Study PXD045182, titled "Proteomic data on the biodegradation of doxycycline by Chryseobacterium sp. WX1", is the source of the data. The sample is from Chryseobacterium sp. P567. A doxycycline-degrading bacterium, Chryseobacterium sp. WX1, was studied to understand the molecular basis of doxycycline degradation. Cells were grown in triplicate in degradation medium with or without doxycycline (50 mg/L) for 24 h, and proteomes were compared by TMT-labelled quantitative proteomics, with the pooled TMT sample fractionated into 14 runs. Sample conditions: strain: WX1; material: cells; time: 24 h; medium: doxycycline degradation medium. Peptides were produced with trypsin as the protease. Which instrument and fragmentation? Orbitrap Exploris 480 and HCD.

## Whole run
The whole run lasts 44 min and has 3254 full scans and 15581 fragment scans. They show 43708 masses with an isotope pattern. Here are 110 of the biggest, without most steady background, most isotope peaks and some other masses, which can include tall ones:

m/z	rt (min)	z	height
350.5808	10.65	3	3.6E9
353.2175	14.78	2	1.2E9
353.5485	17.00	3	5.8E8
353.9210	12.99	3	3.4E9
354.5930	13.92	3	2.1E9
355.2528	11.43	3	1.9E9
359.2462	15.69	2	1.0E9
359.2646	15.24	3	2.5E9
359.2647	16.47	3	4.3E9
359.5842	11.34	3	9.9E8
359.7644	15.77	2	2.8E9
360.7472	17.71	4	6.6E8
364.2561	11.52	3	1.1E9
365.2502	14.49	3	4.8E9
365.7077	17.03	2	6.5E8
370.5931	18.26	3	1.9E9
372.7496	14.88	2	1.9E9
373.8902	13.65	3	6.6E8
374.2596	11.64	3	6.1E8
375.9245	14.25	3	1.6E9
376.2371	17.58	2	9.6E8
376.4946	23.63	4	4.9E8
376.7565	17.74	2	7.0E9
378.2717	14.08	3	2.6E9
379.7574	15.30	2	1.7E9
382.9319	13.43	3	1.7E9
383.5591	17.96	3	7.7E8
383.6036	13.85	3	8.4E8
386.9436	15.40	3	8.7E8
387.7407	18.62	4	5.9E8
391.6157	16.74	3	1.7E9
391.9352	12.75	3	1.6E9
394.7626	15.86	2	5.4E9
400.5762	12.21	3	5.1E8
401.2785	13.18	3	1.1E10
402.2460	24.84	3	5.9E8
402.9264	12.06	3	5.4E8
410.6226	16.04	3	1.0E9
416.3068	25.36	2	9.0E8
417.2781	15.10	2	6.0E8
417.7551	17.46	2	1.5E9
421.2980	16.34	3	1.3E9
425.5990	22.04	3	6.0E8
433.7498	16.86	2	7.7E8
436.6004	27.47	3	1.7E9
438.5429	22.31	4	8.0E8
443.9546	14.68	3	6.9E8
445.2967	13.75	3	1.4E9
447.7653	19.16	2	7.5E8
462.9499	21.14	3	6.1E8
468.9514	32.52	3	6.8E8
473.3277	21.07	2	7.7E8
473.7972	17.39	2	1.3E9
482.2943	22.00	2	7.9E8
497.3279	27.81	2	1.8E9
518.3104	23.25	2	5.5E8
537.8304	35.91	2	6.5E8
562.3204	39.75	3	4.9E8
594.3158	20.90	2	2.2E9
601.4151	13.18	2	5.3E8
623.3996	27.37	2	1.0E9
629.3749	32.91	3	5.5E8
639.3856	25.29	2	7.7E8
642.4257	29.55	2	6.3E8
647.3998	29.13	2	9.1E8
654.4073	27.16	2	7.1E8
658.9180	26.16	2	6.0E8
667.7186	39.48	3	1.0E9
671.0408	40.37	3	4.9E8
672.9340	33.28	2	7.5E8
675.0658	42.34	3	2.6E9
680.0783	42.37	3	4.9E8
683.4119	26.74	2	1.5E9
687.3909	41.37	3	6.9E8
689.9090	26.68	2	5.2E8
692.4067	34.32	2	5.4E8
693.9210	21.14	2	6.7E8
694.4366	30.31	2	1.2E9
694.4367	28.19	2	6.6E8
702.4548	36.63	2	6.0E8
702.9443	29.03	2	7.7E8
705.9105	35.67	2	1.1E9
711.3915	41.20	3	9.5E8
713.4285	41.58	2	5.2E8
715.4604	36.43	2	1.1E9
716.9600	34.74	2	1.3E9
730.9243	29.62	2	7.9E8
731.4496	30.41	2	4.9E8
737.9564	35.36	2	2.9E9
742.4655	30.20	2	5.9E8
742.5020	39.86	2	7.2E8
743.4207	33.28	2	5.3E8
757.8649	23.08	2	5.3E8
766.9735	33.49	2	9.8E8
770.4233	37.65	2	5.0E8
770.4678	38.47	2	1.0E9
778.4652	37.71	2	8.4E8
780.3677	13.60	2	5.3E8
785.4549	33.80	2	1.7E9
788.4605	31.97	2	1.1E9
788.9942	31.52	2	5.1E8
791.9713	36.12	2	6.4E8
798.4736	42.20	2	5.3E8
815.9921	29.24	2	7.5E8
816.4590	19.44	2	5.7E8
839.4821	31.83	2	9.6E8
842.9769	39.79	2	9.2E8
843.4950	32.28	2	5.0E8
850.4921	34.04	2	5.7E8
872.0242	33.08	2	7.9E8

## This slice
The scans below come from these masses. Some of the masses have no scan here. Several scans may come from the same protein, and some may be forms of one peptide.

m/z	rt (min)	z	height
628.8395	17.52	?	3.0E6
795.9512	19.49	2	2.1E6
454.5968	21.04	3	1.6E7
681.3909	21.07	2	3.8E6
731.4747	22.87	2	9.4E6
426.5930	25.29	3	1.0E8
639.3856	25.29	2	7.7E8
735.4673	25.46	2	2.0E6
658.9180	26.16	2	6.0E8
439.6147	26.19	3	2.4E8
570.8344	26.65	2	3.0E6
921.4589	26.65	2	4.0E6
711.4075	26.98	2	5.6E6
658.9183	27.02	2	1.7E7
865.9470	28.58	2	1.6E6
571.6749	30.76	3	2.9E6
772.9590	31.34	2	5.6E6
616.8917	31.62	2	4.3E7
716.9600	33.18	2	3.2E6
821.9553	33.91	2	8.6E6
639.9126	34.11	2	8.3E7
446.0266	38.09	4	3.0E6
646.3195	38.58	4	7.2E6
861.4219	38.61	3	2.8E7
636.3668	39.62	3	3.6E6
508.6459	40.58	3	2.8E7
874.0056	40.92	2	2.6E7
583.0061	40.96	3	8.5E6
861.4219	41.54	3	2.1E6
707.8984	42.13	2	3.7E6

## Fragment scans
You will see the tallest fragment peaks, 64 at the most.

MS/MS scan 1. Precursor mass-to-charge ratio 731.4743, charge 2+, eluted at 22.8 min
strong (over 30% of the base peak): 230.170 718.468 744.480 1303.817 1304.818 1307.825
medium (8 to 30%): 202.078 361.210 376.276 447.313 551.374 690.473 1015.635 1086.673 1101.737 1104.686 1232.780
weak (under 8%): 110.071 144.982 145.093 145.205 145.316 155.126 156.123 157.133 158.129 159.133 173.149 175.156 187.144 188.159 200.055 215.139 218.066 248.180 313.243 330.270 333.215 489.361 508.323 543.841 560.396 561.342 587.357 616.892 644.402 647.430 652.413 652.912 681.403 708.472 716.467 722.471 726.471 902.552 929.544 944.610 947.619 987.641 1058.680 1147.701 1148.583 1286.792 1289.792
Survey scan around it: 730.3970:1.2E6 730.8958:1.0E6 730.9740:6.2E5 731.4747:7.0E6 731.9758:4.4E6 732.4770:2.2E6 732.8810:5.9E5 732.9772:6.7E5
Best hit: (tmt)-MK(tmt)PSLAK(tmt) 99%
Source protein: Histidine--tRNA ligase (EU348_15920, A0A411DQF3, Chryseobacterium indologenes)
Peak annotations:
230.170	whole tag
744.480	y5
718.468	b2
376.276	y1
690.473	a2
551.374	y6²⁺
1101.737	y6
1086.673	b6
361.210	b1
447.313	y2
1015.635	b5
722.471	p-H2O²⁺
333.215	a1
647.430	y4
987.641	a5
902.552	b4
560.396	y3
543.841	b6²⁺
726.471	y5-H2O
1058.680	a6
508.323	b5²⁺

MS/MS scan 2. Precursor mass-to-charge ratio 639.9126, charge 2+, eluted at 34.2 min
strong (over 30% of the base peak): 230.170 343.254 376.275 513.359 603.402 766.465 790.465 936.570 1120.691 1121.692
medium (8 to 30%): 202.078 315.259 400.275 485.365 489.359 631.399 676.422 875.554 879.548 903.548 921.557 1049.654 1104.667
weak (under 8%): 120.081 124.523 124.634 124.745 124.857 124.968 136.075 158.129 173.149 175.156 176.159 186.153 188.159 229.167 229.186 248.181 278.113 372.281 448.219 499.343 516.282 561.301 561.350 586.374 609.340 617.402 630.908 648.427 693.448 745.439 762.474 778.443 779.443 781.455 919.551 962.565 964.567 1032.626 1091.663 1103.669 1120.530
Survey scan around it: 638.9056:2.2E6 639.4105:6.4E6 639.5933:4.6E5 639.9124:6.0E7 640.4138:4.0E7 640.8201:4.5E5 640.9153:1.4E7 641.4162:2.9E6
Best hit: (tmt)-LGLYNIK(tmt) 99%
Source protein: Bifunctional (P)ppGpp synthetase/guanosine-3',5'-bis(Diphosphate) 3'-pyrophosphohydrolase (EU348_09635, A0A411DM37, Chryseobacterium indologenes)
Peak annotations:
230.170	whole tag
936.570	y6
376.275	y1
790.465	b5
766.465	y4
343.254	b1
513.359	b3
603.402	y3
400.275	b2
315.259	a1
676.422	b4
903.548	b6
489.359	y2
485.365	a3
631.399	p-NH3²⁺
875.554	a6
879.548	y5
648.427	a4
630.908	p-H2O²⁺
762.474	a5
136.075	immonium Y
586.374	y3-NH3
919.551	y6-NH3
278.113	YN internal
448.219	GLYN internal
372.281	a2

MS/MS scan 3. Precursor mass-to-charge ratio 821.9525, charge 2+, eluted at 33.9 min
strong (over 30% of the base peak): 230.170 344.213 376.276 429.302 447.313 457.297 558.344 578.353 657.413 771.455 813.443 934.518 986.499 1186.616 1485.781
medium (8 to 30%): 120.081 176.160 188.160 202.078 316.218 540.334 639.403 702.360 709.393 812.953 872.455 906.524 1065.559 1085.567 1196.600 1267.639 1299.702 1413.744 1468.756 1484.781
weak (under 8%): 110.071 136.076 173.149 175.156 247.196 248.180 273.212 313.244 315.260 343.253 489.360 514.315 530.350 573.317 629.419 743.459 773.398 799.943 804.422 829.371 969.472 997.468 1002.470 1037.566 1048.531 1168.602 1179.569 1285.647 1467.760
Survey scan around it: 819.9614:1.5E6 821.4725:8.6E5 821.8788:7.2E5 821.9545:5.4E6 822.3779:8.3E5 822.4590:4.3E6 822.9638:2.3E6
Best hit: (tmt)-NITVNYMMAK(tmt) 99%
Source protein: Tyrosine--tRNA ligase (tyrS, A0A1Z3VXB2, Chryseobacterium indologenes)
Peak annotations:
230.170	whole tag
344.213	b1
558.344	b3
376.276	y1
986.499	y6
457.297	b2
813.443	p-NH3²⁺
771.455	b5
1186.616	y8
447.313	y2
578.353	y3
934.518	b6
657.413	b4
429.302	a2
709.393	y4
1065.559	b7
872.455	y5
1085.567	y7
1196.600	b8
1299.702	y9
316.218	a1
1267.639	b9
812.953	p-H2O²⁺
906.524	a6
639.403	b4-H2O
540.334	b3-H2O
136.076	immonium Y
629.419	a4
969.472	y6-NH3
530.350	a3
1168.602	y8-H2O
1048.531	b7-NH3
1179.569	b8-NH3
1037.566	a7
743.459	a5

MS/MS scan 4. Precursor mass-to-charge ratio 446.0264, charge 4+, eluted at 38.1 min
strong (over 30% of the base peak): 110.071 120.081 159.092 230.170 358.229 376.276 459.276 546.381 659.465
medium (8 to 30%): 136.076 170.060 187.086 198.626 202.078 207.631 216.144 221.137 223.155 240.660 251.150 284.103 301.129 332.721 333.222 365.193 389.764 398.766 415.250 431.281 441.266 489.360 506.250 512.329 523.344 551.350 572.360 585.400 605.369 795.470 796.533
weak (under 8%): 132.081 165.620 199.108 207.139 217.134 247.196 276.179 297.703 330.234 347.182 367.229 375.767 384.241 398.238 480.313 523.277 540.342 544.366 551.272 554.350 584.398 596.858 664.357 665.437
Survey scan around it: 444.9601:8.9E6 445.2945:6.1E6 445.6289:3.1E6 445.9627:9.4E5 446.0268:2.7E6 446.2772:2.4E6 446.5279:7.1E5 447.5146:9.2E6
Best hit: (tmt)-QTLWNLHLGIK(tmt) 99%
Source protein: Plasmid pRiA4b Orf3-like domain-containing protein (EU348_04250, A0A411DJ87, Chryseobacterium indologenes)
Peak annotations:
459.276	b2
546.381	y3
159.092	immonium W
376.276	y1
659.465	y4
110.071	immonium H
358.229	b1
230.170	whole tag
572.360	b3
398.766	y5²⁺
251.150	LH internal
441.266	b2-H2O
431.281	a2
223.155	LH-CO internal
301.129	WN internal
365.193	NLH internal
489.360	y2
605.369	y8²⁺
512.329	y7²⁺
330.234	y4²⁺
544.366	a3
551.272	WNLH internal
554.350	b3-H2O
596.858	y8-NH3²⁺

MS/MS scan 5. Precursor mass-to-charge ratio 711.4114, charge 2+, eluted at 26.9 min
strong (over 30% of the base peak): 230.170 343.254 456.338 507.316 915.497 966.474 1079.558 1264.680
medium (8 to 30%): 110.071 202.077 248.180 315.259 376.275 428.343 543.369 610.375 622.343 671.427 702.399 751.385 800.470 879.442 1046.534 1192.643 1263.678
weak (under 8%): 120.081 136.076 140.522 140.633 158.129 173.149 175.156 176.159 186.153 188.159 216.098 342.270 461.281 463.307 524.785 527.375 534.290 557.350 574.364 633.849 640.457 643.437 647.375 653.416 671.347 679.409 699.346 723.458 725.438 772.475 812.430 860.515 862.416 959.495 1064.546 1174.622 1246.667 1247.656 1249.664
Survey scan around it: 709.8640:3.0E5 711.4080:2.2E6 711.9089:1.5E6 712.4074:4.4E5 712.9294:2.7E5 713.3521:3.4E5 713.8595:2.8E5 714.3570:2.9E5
Best hit: (tmt)-LISQEDMK(tmt) 90%
Source protein: Transcriptional regulator (EU348_21600, A0A411DT96, Chryseobacterium indologenes)
Peak annotations:
230.170	whole tag
343.254	b1
507.316	y2
966.474	y6
915.497	b6
1079.558	y7
456.338	b2
315.259	a1
376.275	y1
622.343	y3
751.385	y4
800.470	b5
543.369	b3
702.399	p-H2O²⁺
879.442	y5
671.427	b4
428.343	a2
1046.534	b7
862.416	y5-NH3
643.437	a4
653.416	b4-H2O
772.475	a5
216.098	SQ internal

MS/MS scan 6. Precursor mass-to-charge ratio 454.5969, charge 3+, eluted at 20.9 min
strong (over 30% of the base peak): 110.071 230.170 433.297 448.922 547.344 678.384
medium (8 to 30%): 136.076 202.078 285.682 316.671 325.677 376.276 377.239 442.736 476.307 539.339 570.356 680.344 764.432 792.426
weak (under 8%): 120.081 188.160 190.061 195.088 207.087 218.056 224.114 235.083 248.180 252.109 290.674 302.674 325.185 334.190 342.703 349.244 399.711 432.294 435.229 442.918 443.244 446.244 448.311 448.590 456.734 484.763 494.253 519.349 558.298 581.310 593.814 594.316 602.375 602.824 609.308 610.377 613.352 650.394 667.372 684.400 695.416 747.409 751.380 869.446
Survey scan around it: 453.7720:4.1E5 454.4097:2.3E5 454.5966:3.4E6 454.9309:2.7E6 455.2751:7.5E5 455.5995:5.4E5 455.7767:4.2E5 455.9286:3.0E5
Best hit: (tmt)-FVAMNHGK(tmt) 99%
Source protein: Histidine--tRNA ligase (EU348_15920, A0A411DQF3, Chryseobacterium indologenes)
Peak annotations:
110.071	immonium H
433.297	y2
547.344	b3
448.922	p-NH3³⁺
230.170	whole tag
678.384	b4
285.682	y3²⁺
476.307	b2
792.426	b5
376.276	y1
377.239	b1
570.356	y3
764.432	a5
684.400	y4
349.244	a1
456.734	b6-NH3²⁺
448.311	a2
650.394	a4
435.229	y6-NH3²⁺
334.190	y4-NH3²⁺
667.372	y4-NH3
519.349	a3
484.763	y7-NH3²⁺
399.711	y5-NH3²⁺
120.081	immonium F
252.109	NH internal
342.703	y4²⁺
448.590	p-H2O³⁺
195.088	HG internal
869.446	y6-NH3
224.114	NH-CO internal

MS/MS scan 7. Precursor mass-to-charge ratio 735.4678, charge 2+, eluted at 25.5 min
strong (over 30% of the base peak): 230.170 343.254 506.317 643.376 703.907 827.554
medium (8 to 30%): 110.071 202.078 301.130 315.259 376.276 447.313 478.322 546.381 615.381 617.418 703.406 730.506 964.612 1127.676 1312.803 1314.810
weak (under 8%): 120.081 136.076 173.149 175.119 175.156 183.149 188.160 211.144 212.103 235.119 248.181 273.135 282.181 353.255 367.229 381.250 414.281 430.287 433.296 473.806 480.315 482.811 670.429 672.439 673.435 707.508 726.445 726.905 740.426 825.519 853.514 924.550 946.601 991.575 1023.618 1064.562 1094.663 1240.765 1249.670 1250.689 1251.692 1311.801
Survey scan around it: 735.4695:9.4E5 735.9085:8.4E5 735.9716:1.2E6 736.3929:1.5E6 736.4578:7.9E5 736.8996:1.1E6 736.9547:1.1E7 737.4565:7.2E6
Best hit: (tmt)-IYHPIAVAK(tmt) 99%
Source protein: Bifunctional (P)ppGpp synthetase/guanosine-3',5'-bis(Diphosphate) 3'-pyrophosphohydrolase (EU348_09635, A0A411DM37, Chryseobacterium indologenes)
Peak annotations:
827.554	y6
230.170	whole tag
506.317	b2
643.376	b3
343.254	b1
615.381	a3
376.276	y1
617.418	y4
447.313	y2
315.259	a1
546.381	y3
964.612	y7
1127.676	y8
110.071	immonium H
730.506	y5
478.322	a2
301.130	YH internal
1023.618	b7
924.550	b6
853.514	b5
282.181	PIA internal
183.149	PI-CO internal
1094.663	b8
825.519	a5
273.135	YH-CO internal
211.144	PI internal
235.119	HP internal
740.426	b4
430.287	y2-NH3
414.281	y6²⁺
136.076	immonium Y
482.811	y7²⁺
381.250	PIAV internal

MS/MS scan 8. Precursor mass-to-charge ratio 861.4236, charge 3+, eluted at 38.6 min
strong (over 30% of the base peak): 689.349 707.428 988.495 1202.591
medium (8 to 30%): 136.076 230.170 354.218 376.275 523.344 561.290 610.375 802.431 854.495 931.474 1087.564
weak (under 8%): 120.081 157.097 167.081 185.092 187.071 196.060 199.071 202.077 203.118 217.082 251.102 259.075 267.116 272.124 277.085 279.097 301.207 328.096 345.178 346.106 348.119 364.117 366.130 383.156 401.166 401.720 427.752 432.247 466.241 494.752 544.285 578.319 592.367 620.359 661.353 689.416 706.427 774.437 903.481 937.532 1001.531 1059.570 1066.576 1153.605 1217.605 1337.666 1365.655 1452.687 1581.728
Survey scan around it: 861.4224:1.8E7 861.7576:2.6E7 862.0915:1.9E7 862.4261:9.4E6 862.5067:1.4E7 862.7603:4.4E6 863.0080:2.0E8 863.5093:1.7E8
Best hit: (tmt)-AMEQIEGVDYSEM(ox)FPSFK(tmt) 99%
Source protein: Large ribosomal subunit protein uL10 (rplJ, A0A411DI83, Chryseobacterium indologenes)
Peak annotations:
707.428	y4
689.349	b4
1202.591	b9
988.495	b7
802.431	b5
610.375	y3
931.474	b6
136.076	immonium Y
376.275	y1
854.495	y5
523.344	y2
1087.564	b8
230.170	whole tag
354.218	y4²⁺
561.290	b3
120.081	immonium F
251.102	YS internal
364.117	SEM(ox) internal
937.532	y6-CH4SO
1365.655	b10
432.247	b2
157.097	GV internal
277.085	EM(ox) internal
348.119	DYS-H2O internal
1059.570	a8
272.124	GVD internal
774.437	a5
1001.531	y6
259.075	EM(ox)-H2O internal
401.166	EGVD internal
185.092	PS internal
346.106	SEM(ox)-H2O internal
301.207	b1
1153.605	y8-CH4SO
689.416	y4-H2O
661.353	a4
217.082	SE internal
279.097	DY internal
1066.576	y7-CH4SO
903.481	a6
427.752	y5²⁺
1581.728	b12
199.071	SE-H2O internal
1217.605	y8
592.367	y3-H2O
366.130	DYS internal
1337.666	a10
1452.687	b11
167.081	PS-H2O internal
187.071	EG internal

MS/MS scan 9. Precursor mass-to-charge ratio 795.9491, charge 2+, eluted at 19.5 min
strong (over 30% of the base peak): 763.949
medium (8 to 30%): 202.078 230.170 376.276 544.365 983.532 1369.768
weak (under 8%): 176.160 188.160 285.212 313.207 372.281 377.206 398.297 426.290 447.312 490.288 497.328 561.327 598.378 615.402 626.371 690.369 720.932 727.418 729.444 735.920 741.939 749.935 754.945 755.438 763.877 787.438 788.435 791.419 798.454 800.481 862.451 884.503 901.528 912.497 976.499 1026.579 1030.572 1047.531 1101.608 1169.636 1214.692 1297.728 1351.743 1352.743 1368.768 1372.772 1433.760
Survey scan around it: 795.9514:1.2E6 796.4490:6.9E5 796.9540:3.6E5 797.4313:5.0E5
Best hit: (tmt)-M(ox)IAETANAPAK(tmt) 99%
Source protein: Large ribosomal subunit protein uL10 (rplJ, A0A411DI83, Chryseobacterium indologenes)
Peak annotations:
763.949	p-CH4SO²⁺
544.365	y3
230.170	whole tag
983.532	b8-CH4SO
376.276	y1
912.497	b7-CH4SO
615.402	y4
1101.608	y9
626.371	b4-CH4SO
800.481	y6
901.528	y7
377.206	b1
729.444	y5
727.418	b5-CH4SO
497.328	b3-CH4SO
426.290	b2-CH4SO
1214.692	y10
798.454	b6-CH4SO
1030.572	y8
1047.531	b8
490.288	b2
447.312	y2
976.499	b7
884.503	y7-NH3
787.438	p-NH3²⁺
561.327	b3
690.369	b4
791.419	b5
598.378	y4-NH3
862.451	b6

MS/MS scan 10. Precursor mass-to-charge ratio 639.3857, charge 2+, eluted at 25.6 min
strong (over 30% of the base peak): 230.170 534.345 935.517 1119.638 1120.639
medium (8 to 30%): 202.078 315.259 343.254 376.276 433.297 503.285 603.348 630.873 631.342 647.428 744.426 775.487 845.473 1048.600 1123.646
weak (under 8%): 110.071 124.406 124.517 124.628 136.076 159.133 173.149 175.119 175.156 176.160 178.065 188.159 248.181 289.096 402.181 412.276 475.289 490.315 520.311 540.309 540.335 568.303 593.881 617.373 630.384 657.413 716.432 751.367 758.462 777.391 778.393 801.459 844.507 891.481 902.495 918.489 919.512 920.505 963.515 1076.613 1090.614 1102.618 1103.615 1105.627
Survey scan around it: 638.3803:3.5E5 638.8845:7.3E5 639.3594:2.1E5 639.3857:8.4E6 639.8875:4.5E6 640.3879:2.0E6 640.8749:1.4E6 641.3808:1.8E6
Best hit: (tmt)-IC(cam)QITGK(tmt) 99%
Source protein: Large ribosomal subunit protein bL28 (rpmB, A0A1Z3W4J5, Chryseobacterium indologenes)
Peak annotations:
230.170	whole tag
935.517	y6
534.345	y3
343.254	b1
631.342	b3
315.259	a1
647.428	y4
744.426	b4
433.297	y2
503.285	b2
775.487	y5
630.873	p-NH3²⁺
845.473	b5
376.276	y1
603.348	a3
716.432	a4
289.096	C(cam)Q internal
902.495	b6
475.289	a2
630.384	p-H2O²⁺
758.462	y5-NH3
918.489	y6-NH3
402.181	C(cam)QI internal

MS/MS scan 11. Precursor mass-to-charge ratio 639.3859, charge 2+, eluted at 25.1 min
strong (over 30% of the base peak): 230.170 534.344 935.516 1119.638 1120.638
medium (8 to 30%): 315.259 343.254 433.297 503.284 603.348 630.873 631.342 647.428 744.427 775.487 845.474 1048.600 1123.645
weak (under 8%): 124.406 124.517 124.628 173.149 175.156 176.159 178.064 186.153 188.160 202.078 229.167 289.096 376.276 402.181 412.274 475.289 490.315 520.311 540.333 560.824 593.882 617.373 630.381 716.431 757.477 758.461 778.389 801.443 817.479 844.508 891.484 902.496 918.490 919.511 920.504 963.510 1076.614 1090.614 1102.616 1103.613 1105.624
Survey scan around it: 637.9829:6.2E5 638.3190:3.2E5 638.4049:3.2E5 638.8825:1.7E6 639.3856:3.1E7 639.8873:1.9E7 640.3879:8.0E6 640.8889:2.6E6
The same precursor as scan 10. The peaks in common include that scan's b5, b6, y1, y2, y3, y4, y5 and y6.
Best hit: (tmt)-IC(cam)QITGK(tmt) 99%
Source protein: Large ribosomal subunit protein bL28 (rpmB, A0A1Z3W4J5, Chryseobacterium indologenes)
Peak annotations:
230.170	whole tag
935.516	y6
534.344	y3
343.254	b1
631.342	b3
315.259	a1
744.427	b4
433.297	y2
647.428	y4
503.284	b2
775.487	y5
845.474	b5
630.873	p-NH3²⁺
603.348	a3
376.276	y1
716.431	a4
902.496	b6
289.096	C(cam)Q internal
630.381	p-H2O²⁺
475.289	a2
758.461	y5-NH3
402.181	C(cam)QI internal
918.490	y6-NH3
817.479	a5
757.477	y5-H2O

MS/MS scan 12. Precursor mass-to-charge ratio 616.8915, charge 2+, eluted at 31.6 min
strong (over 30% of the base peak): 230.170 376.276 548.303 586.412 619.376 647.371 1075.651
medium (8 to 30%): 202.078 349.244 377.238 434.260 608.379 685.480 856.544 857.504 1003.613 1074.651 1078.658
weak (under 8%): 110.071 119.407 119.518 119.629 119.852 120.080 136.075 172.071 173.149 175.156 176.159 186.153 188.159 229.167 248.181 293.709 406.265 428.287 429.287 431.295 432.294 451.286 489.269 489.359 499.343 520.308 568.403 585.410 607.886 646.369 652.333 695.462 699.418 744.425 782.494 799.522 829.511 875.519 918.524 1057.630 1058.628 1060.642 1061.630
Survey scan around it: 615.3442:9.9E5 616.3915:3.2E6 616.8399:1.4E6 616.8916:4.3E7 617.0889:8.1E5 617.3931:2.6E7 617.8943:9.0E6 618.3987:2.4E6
Best hit: (tmt)-FGNVPLK(tmt) 99%
Source protein: Plasmid pRiA4b Orf3-like domain-containing protein (EU348_04250, A0A411DJ87, Chryseobacterium indologenes)
Peak annotations:
586.412	y3
230.170	whole tag
548.303	b3
647.371	b4
619.376	a4
376.276	y1
856.544	y6
377.238	b1
608.379	p-NH3²⁺
349.244	a1
685.480	y4
857.504	b6
434.260	b2
520.308	a3
489.359	y2
829.511	a6
799.522	y5
607.886	p-H2O²⁺
744.425	b5
568.403	y3-H2O
120.080	immonium F
406.265	a2
782.494	y5-NH3
172.071	GN internal

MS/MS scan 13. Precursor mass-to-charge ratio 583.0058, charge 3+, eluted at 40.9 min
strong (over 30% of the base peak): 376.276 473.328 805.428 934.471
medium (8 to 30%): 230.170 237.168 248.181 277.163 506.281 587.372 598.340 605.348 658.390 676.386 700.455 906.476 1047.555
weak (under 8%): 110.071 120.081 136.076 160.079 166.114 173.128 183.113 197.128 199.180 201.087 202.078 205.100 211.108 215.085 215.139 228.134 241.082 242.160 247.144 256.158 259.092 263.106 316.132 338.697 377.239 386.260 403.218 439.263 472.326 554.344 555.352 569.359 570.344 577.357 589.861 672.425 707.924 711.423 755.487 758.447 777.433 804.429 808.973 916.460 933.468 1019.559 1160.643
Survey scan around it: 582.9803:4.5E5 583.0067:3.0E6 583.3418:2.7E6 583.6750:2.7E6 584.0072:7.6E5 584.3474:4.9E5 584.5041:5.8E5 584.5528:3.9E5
Best hit: (tmt)-FEVAEEILNPK(tmt) 99%
Source protein: Transcriptional regulator (EU348_21600, A0A411DT96, Chryseobacterium indologenes)
Peak annotations:
473.328	y2
934.471	b6
805.428	b5
376.276	y1
676.386	b4
587.372	y3
605.348	b3
230.170	whole tag
237.168	y2²⁺
1047.555	b7
506.281	b2
906.476	a6
700.455	y4
120.081	immonium F
259.092	EE internal
201.087	AE internal
228.134	LN internal
777.433	a5
241.082	EE-H2O internal
570.344	y3-NH3
569.359	y3-H2O
1019.559	a7
377.239	b1
577.357	a3
1160.643	b8
916.460	b6-H2O

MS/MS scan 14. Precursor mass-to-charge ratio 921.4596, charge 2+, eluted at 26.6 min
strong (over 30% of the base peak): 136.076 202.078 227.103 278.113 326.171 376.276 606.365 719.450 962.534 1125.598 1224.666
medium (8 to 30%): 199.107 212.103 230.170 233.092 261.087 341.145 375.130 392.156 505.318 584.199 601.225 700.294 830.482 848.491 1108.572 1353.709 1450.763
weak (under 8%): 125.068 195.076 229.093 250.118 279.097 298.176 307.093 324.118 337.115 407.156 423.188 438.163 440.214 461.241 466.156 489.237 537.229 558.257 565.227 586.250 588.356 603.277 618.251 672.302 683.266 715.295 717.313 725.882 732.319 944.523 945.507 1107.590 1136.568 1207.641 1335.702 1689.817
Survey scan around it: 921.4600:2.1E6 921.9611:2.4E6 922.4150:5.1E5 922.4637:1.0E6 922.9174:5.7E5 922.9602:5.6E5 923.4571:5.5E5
Best hit: YNNPEVYNEITEK(tmt) 99%
Source protein: Bifunctional (P)ppGpp synthetase/guanosine-3',5'-bis(Diphosphate) 3'-pyrophosphohydrolase (EU348_09635, A0A411DM37, Chryseobacterium indologenes)
Peak annotations:
1125.598	y7
606.365	y3
136.076	immonium Y
962.534	y6
719.450	y4
278.113	b2
227.103	PE internal
376.276	y1
326.171	PEV internal
1224.666	y8
848.491	y5
1450.763	y10
505.318	y2
230.170	whole tag
392.156	b3
341.145	NPE internal
212.103	NP internal
601.225	b5-NH3
375.130	b3-NH3
261.087	b2-NH3
199.107	PE-CO internal
1353.709	y9
830.482	y5-H2O
700.294	b6-NH3
1108.572	y7-NH3
229.093	NN internal
440.214	NPEV internal
725.882	y10²⁺
489.237	PEVY internal
618.251	b5
407.156	YNE internal
603.277	PEVYN internal
717.313	b6
732.319	PEVYNE internal
1107.590	y7-H2O
945.507	y6-NH3
250.118	a2
588.356	y3-H2O
1207.641	y8-NH3
1335.702	y9-H2O
944.523	y6-H2O

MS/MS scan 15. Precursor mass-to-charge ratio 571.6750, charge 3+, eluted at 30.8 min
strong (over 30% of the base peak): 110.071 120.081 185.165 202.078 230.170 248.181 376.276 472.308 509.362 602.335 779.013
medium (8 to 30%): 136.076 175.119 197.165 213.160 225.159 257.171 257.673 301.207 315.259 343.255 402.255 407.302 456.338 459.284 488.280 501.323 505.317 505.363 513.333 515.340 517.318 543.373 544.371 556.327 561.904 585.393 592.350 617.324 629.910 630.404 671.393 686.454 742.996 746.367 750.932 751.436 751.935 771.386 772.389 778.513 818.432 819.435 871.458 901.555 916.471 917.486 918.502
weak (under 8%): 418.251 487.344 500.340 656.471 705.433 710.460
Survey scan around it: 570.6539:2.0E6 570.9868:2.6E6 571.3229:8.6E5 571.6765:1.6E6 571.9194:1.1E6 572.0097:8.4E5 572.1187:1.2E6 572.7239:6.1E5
Best hit: VINK(tmt)IGIEEAIER 85%; or other 15%
Source protein: Large ribosomal subunit protein bL28 (rpmB, A0A1Z3W4J5, Chryseobacterium indologenes)
Peak annotations:
230.170	whole tag
185.165	a2
916.471	y8
751.935	y11²⁺ 13C2
751.436	y11²⁺ 13C
175.119	y1
750.932	y11²⁺
746.367	y6
213.160	b2
617.324	y5
488.280	y4
705.433	b11²⁺

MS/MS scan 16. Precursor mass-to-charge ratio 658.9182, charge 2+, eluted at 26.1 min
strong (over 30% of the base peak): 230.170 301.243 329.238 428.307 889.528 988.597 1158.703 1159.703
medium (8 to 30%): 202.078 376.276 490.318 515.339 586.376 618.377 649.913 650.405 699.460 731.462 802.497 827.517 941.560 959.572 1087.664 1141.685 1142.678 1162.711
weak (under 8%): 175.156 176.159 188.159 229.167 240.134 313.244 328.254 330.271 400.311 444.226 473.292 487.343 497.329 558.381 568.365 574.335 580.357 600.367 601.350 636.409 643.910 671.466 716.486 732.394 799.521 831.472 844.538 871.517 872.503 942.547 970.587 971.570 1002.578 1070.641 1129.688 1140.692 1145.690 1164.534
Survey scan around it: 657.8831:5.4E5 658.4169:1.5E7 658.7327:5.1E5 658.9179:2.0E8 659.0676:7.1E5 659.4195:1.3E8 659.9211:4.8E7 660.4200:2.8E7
Best hit: (tmt)-VVSALQNK(tmt) 99%
Source protein: Large ribosomal subunit protein uL10 (rplJ, A0A411DI83, Chryseobacterium indologenes)
Peak annotations:
230.170	whole tag
329.238	b1
988.597	y7
889.528	y6
301.243	a1
428.307	b2
586.376	b4
618.377	y3
699.460	b5
490.318	y2
515.339	b3
827.517	b6
731.462	y4
376.276	y1
650.405	p-NH3²⁺
802.497	y5
941.560	b7
649.913	p-H2O²⁺
400.311	a2
601.350	y3-NH3
558.381	a4
568.365	b4-H2O
671.466	a5
473.292	y2-NH3
971.570	y7-NH3
487.343	a3
799.521	a6
872.503	y6-NH3
600.367	y3-H2O
497.329	b3-H2O
871.517	y6-H2O
970.587	y7-H2O

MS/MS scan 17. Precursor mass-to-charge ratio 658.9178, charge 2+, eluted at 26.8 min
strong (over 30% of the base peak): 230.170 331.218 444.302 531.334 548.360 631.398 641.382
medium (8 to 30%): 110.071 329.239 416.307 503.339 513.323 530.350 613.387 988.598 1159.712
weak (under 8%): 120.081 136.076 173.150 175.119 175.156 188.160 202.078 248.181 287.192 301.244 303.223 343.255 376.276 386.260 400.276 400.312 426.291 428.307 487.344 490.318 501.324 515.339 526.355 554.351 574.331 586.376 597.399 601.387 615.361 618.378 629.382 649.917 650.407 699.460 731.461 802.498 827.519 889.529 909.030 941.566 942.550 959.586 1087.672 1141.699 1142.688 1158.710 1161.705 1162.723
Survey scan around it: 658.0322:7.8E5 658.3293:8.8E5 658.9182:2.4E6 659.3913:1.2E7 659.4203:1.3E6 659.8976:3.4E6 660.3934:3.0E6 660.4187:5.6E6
Same precursor as scan 16. Recurring here: scan 16's b7, y1, y2, y3, y4, y5, y6 and y7.
Best hit: (tmt)-VVSALQNK(tmt) 90%
Source protein: Large ribosomal subunit protein uL10 (rplJ, A0A411DI83, Chryseobacterium indologenes)
Peak annotations:
230.170	whole tag
329.239	b1
988.598	y7
889.529	y6
301.244	a1
376.276	y1
428.307	b2
586.376	b4
490.318	y2
618.378	y3
699.460	b5
487.344	a3
731.461	y4
650.407	p-NH3²⁺
515.339	b3
802.498	y5
827.519	b6
400.312	a2
649.917	p-H2O²⁺
941.566	b7

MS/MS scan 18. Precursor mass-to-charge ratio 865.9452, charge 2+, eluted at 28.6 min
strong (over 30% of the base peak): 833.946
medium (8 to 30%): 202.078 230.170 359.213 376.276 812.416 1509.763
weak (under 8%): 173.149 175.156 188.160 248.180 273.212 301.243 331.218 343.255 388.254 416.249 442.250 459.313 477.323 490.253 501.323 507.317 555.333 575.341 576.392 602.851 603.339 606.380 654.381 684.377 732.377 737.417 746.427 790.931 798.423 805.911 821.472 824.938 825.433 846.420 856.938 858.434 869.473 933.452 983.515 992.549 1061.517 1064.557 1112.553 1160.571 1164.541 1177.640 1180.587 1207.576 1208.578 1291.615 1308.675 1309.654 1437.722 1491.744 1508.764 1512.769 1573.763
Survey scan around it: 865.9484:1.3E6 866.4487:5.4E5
Best hit: (tmt)-EMIENSQFM(ox)K(tmt) 99%
Source protein: Elongation factor P (efp, A0A1Z3W3X7, Chryseobacterium indologenes)
Peak annotations:
833.946	p-CH4SO²⁺
230.170	whole tag
376.276	y1
359.213	b1
490.253	b2
1208.578	b8
331.218	a1
1180.587	a8
1308.675	y9-CH4SO
603.339	b3
1064.557	y7-CH4SO
1061.517	b7
732.377	b4
459.313	y2-CH4SO
1291.615	b9-CH4SO
846.420	b5
575.341	a3
1177.640	y8-CH4SO
933.452	b6
821.472	y5-CH4SO
606.380	y3-CH4SO
856.938	p-H2O²⁺

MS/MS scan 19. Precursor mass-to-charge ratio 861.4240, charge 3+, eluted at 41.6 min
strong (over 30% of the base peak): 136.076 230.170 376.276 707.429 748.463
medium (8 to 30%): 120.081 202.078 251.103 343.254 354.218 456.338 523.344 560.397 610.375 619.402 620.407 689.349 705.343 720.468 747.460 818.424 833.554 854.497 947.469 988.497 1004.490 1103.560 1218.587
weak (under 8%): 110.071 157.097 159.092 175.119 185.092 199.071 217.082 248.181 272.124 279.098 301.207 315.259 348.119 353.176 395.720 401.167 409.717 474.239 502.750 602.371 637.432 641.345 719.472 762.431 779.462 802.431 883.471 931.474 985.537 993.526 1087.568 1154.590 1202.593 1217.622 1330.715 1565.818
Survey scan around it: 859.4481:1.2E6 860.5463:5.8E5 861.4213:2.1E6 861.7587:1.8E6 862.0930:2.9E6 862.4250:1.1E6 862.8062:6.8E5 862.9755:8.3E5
The same precursor as scan 8, but 3 min later. A modification may sit on another residue here, which would move the fragments between the two sites. Recurring here: scan 8's b1, y1, y2, y3, y4, y4²⁺ and y5.
Best hit: (tmt)-AM(ox)EQIEGVDYSEMFPSFK(tmt) 99%
Source protein: Large ribosomal subunit protein uL10 (rplJ, A0A411DI83, Chryseobacterium indologenes)
Peak annotations:
707.429	y4
230.170	whole tag
376.276	y1
136.076	immonium Y
610.375	y3
1004.490	b7
818.424	b5
854.497	y5
705.343	b4
1218.587	b9
523.344	y2
120.081	immonium F
354.218	y4²⁺
947.469	b6
1103.560	b8
251.103	YS internal
348.119	SEM internal
1154.590	b9-CH4SO
272.124	GVD internal
157.097	GV internal
217.082	SE internal
985.537	y6
401.167	EGVD internal
883.471	b6-CH4SO
301.207	b1
199.071	SE-H2O internal
185.092	PS internal
641.345	b4-CH4SO
279.098	DY internal

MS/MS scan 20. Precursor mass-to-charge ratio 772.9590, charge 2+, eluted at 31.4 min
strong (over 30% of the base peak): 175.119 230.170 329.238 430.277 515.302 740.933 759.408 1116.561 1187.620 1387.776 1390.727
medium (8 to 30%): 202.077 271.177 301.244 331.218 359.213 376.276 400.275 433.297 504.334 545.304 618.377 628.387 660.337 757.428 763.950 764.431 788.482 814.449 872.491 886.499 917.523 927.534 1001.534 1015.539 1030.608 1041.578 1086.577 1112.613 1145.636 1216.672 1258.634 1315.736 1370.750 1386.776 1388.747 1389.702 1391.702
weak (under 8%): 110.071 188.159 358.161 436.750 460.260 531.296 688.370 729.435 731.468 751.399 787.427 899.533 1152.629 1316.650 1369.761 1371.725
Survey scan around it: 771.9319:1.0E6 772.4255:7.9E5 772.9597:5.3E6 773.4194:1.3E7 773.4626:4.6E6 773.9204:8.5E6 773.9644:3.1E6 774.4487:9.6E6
Best hit: (tmt)-VADLEGLNAGK(tmt) 99%
Source protein: Large ribosomal subunit protein uL10 (rplJ, A0A411DI83, Chryseobacterium indologenes)
Peak annotations:
230.170	whole tag
515.302	b3
329.238	b1
1030.608	y8
788.482	y6
301.244	a1
1216.672	y10
763.950	p-H2O²⁺
757.428	b5
618.377	y4
433.297	y2
376.276	y1
504.334	y3
814.449	b6
917.523	y7
400.275	b2
628.387	b4
927.534	b7
1041.578	b8
1145.636	y9
1112.613	b9
899.533	a7
358.161	DLE internal
729.435	a5

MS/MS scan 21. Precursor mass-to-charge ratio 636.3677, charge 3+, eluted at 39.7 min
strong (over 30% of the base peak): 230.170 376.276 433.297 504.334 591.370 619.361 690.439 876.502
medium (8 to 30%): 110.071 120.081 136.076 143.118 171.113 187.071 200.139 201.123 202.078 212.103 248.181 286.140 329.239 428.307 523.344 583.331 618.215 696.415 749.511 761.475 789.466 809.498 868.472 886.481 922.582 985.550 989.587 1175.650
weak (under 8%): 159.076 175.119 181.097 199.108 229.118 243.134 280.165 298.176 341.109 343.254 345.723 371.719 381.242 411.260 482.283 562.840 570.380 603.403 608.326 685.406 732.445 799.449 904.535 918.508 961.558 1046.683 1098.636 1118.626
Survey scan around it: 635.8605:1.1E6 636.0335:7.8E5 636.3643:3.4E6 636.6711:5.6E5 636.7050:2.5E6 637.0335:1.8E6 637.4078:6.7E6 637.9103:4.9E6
Best hit: (tmt)-VVYVADLQ(deam)GLN(deam)AGK(tmt) 99%
Source protein: a variant or close relative of Large ribosomal subunit protein uL10 (rplJ, A0A411DI83, Chryseobacterium indologenes)
Peak annotations:
876.502	b6
433.297	y2
619.361	y4
376.276	y1
504.334	y3
591.370	b3
690.439	b4
230.170	whole tag
136.076	immonium Y
789.466	y6
428.307	b2
761.475	b5
1175.650	b9
989.587	b7
143.118	VA-CO internal
329.239	b1
201.123	DL-CO internal
286.140	VAD internal
171.113	VA internal
187.071	AD internal
732.445	y5
229.118	DL internal
243.134	LQ(deam) internal
1118.626	b8
918.508	y7
159.076	AD-CO internal

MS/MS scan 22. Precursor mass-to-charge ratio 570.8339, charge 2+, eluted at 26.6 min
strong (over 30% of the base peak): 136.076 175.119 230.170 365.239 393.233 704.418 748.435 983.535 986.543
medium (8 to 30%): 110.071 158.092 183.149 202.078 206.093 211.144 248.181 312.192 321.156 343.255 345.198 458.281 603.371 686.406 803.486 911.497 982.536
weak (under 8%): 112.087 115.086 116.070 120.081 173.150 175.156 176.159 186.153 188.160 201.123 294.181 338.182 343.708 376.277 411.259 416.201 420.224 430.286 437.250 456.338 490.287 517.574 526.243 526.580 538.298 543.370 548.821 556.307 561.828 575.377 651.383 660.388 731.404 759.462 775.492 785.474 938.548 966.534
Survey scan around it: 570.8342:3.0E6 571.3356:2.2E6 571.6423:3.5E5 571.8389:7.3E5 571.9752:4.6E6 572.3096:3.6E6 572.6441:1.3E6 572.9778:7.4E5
Best hit: (tmt)-YPITVYR 99%
Source protein: Plasmid pRiA4b Orf3-like domain-containing protein (EU348_04250, A0A411DJ87, Chryseobacterium indologenes)
Peak annotations:
230.170	whole tag
748.435	y6
393.233	b1
175.119	y1
704.418	b4
136.076	immonium Y
365.239	a1
321.156	y2-NH3
803.486	b5
603.371	b3
686.406	b4-H2O
158.092	y1-NH3
312.192	PIT internal
183.149	PI-CO internal
211.144	PI internal
294.181	PIT-H2O internal
731.404	y6-NH3
538.298	y4
785.474	b5-H2O
338.182	y2
775.492	a5
411.259	PITV internal
575.377	a3
112.087	immonium R-NH3
490.287	b2
420.224	y3-NH3
437.250	y3
561.828	p-H2O²⁺
651.383	y5
201.123	TV internal

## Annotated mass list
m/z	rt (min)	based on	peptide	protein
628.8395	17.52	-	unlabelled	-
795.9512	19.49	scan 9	(tmt)-M(ox)IAETANAPAK(tmt)	rplJ
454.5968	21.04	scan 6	(tmt)-FVAMNHGK(tmt)	Histidine--tRNA ligase (A0A411DQF3)
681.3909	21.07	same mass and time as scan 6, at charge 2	(tmt)-FVAMNHGK(tmt)	Histidine--tRNA ligase (A0A411DQF3)
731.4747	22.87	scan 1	(tmt)-MK(tmt)PSLAK(tmt)	Histidine--tRNA ligase (A0A411DQF3)
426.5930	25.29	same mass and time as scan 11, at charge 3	(tmt)-IC(cam)QITGK(tmt)	rpmB
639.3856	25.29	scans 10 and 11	(tmt)-IC(cam)QITGK(tmt)	rpmB
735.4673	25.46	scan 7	(tmt)-IYHPIAVAK(tmt)	Bifunctional (P)ppGpp synthetase/guanosine-3',5'-bis(Diphosphate) 3'-pyrophosphohydrolase (A0A411DM37)
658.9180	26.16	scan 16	(tmt)-VVSALQNK(tmt)	rplJ
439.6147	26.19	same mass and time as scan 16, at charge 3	(tmt)-VVSALQNK(tmt)	rplJ
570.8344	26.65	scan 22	(tmt)-YPITVYR	Plasmid pRiA4b Orf3-like domain-containing protein (A0A411DJ87)
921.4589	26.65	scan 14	YNNPEVYNEITEK(tmt)	Bifunctional (P)ppGpp synthetase/guanosine-3',5'-bis(Diphosphate) 3'-pyrophosphohydrolase (A0A411DM37)
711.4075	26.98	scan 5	(tmt)-LISQEDMK(tmt)	Transcriptional regulator (A0A411DT96)
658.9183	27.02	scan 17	(tmt)-VVSALQNK(tmt)	rplJ
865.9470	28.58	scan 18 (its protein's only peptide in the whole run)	(tmt)-EMIENSQFM(ox)K(tmt)	efp (rests on one peptide)
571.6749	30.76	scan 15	VINK(tmt)IGIEEAIER	rpmB
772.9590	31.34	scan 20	(tmt)-VADLEGLNAGK(tmt)	rplJ
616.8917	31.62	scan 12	(tmt)-FGNVPLK(tmt)	Plasmid pRiA4b Orf3-like domain-containing protein (A0A411DJ87)
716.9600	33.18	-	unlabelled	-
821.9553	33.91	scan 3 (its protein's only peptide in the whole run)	(tmt)-NITVNYMMAK(tmt)	tyrS (rests on one peptide)
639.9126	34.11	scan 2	(tmt)-LGLYNIK(tmt)	Bifunctional (P)ppGpp synthetase/guanosine-3',5'-bis(Diphosphate) 3'-pyrophosphohydrolase (A0A411DM37)
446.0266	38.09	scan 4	(tmt)-QTLWNLHLGIK(tmt)	Plasmid pRiA4b Orf3-like domain-containing protein (A0A411DJ87)
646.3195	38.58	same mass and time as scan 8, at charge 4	(tmt)-AMEQIEGVDYSEM(ox)FPSFK(tmt)	rplJ
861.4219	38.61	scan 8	(tmt)-AMEQIEGVDYSEM(ox)FPSFK(tmt)	rplJ
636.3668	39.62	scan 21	(tmt)-VVYVADLQ(deam)GLN(deam)AGK(tmt)	a variant or close relative of rplJ
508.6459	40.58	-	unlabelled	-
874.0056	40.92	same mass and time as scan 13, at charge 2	(tmt)-FEVAEEILNPK(tmt)	Transcriptional regulator (A0A411DT96)
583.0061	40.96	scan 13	(tmt)-FEVAEEILNPK(tmt)	Transcriptional regulator (A0A411DT96)
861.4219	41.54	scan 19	(tmt)-AM(ox)EQIEGVDYSEMFPSFK(tmt)	rplJ
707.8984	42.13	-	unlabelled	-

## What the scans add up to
- Scans 1 and 6: 2 peptides of Histidine--tRNA ligase (EU348_15920, A0A411DQF3, Chryseobacterium indologenes). These scans cover residues 1-7 and 114-121 of its 411 residues.
- Scans 2, 7 and 14: 3 peptides of Bifunctional (P)ppGpp synthetase/guanosine-3',5'-bis(Diphosphate) 3'-pyrophosphohydrolase (EU348_09635, A0A411DM37, Chryseobacterium indologenes). These scans cover residues 58-66, 185-191 and 201-213 of its 736 residues.
- Scans 4, 12 and 22: 3 peptides of Plasmid pRiA4b Orf3-like domain-containing protein (EU348_04250, A0A411DJ87, Chryseobacterium indologenes). These scans cover residues 25-35 and 119-132 of its 199 residues.
- Scans 5 and 13: 2 peptides of Transcriptional regulator (EU348_21600, A0A411DT96, Chryseobacterium indologenes). These scans cover residues 104-111 and 130-140 of its 165 residues.
- Scans 8, 9, 16, 17, 19, 20 and 21: 5 peptides of Large ribosomal subunit protein uL10 (rplJ, A0A411DI83, Chryseobacterium indologenes) or of its close relatives.
- Scans 10, 11 and 15: 2 peptides of Large ribosomal subunit protein bL28 (rpmB, A0A1Z3W4J5, Chryseobacterium indologenes). These scans cover residues 4-10 and 58-70 of its 80 residues.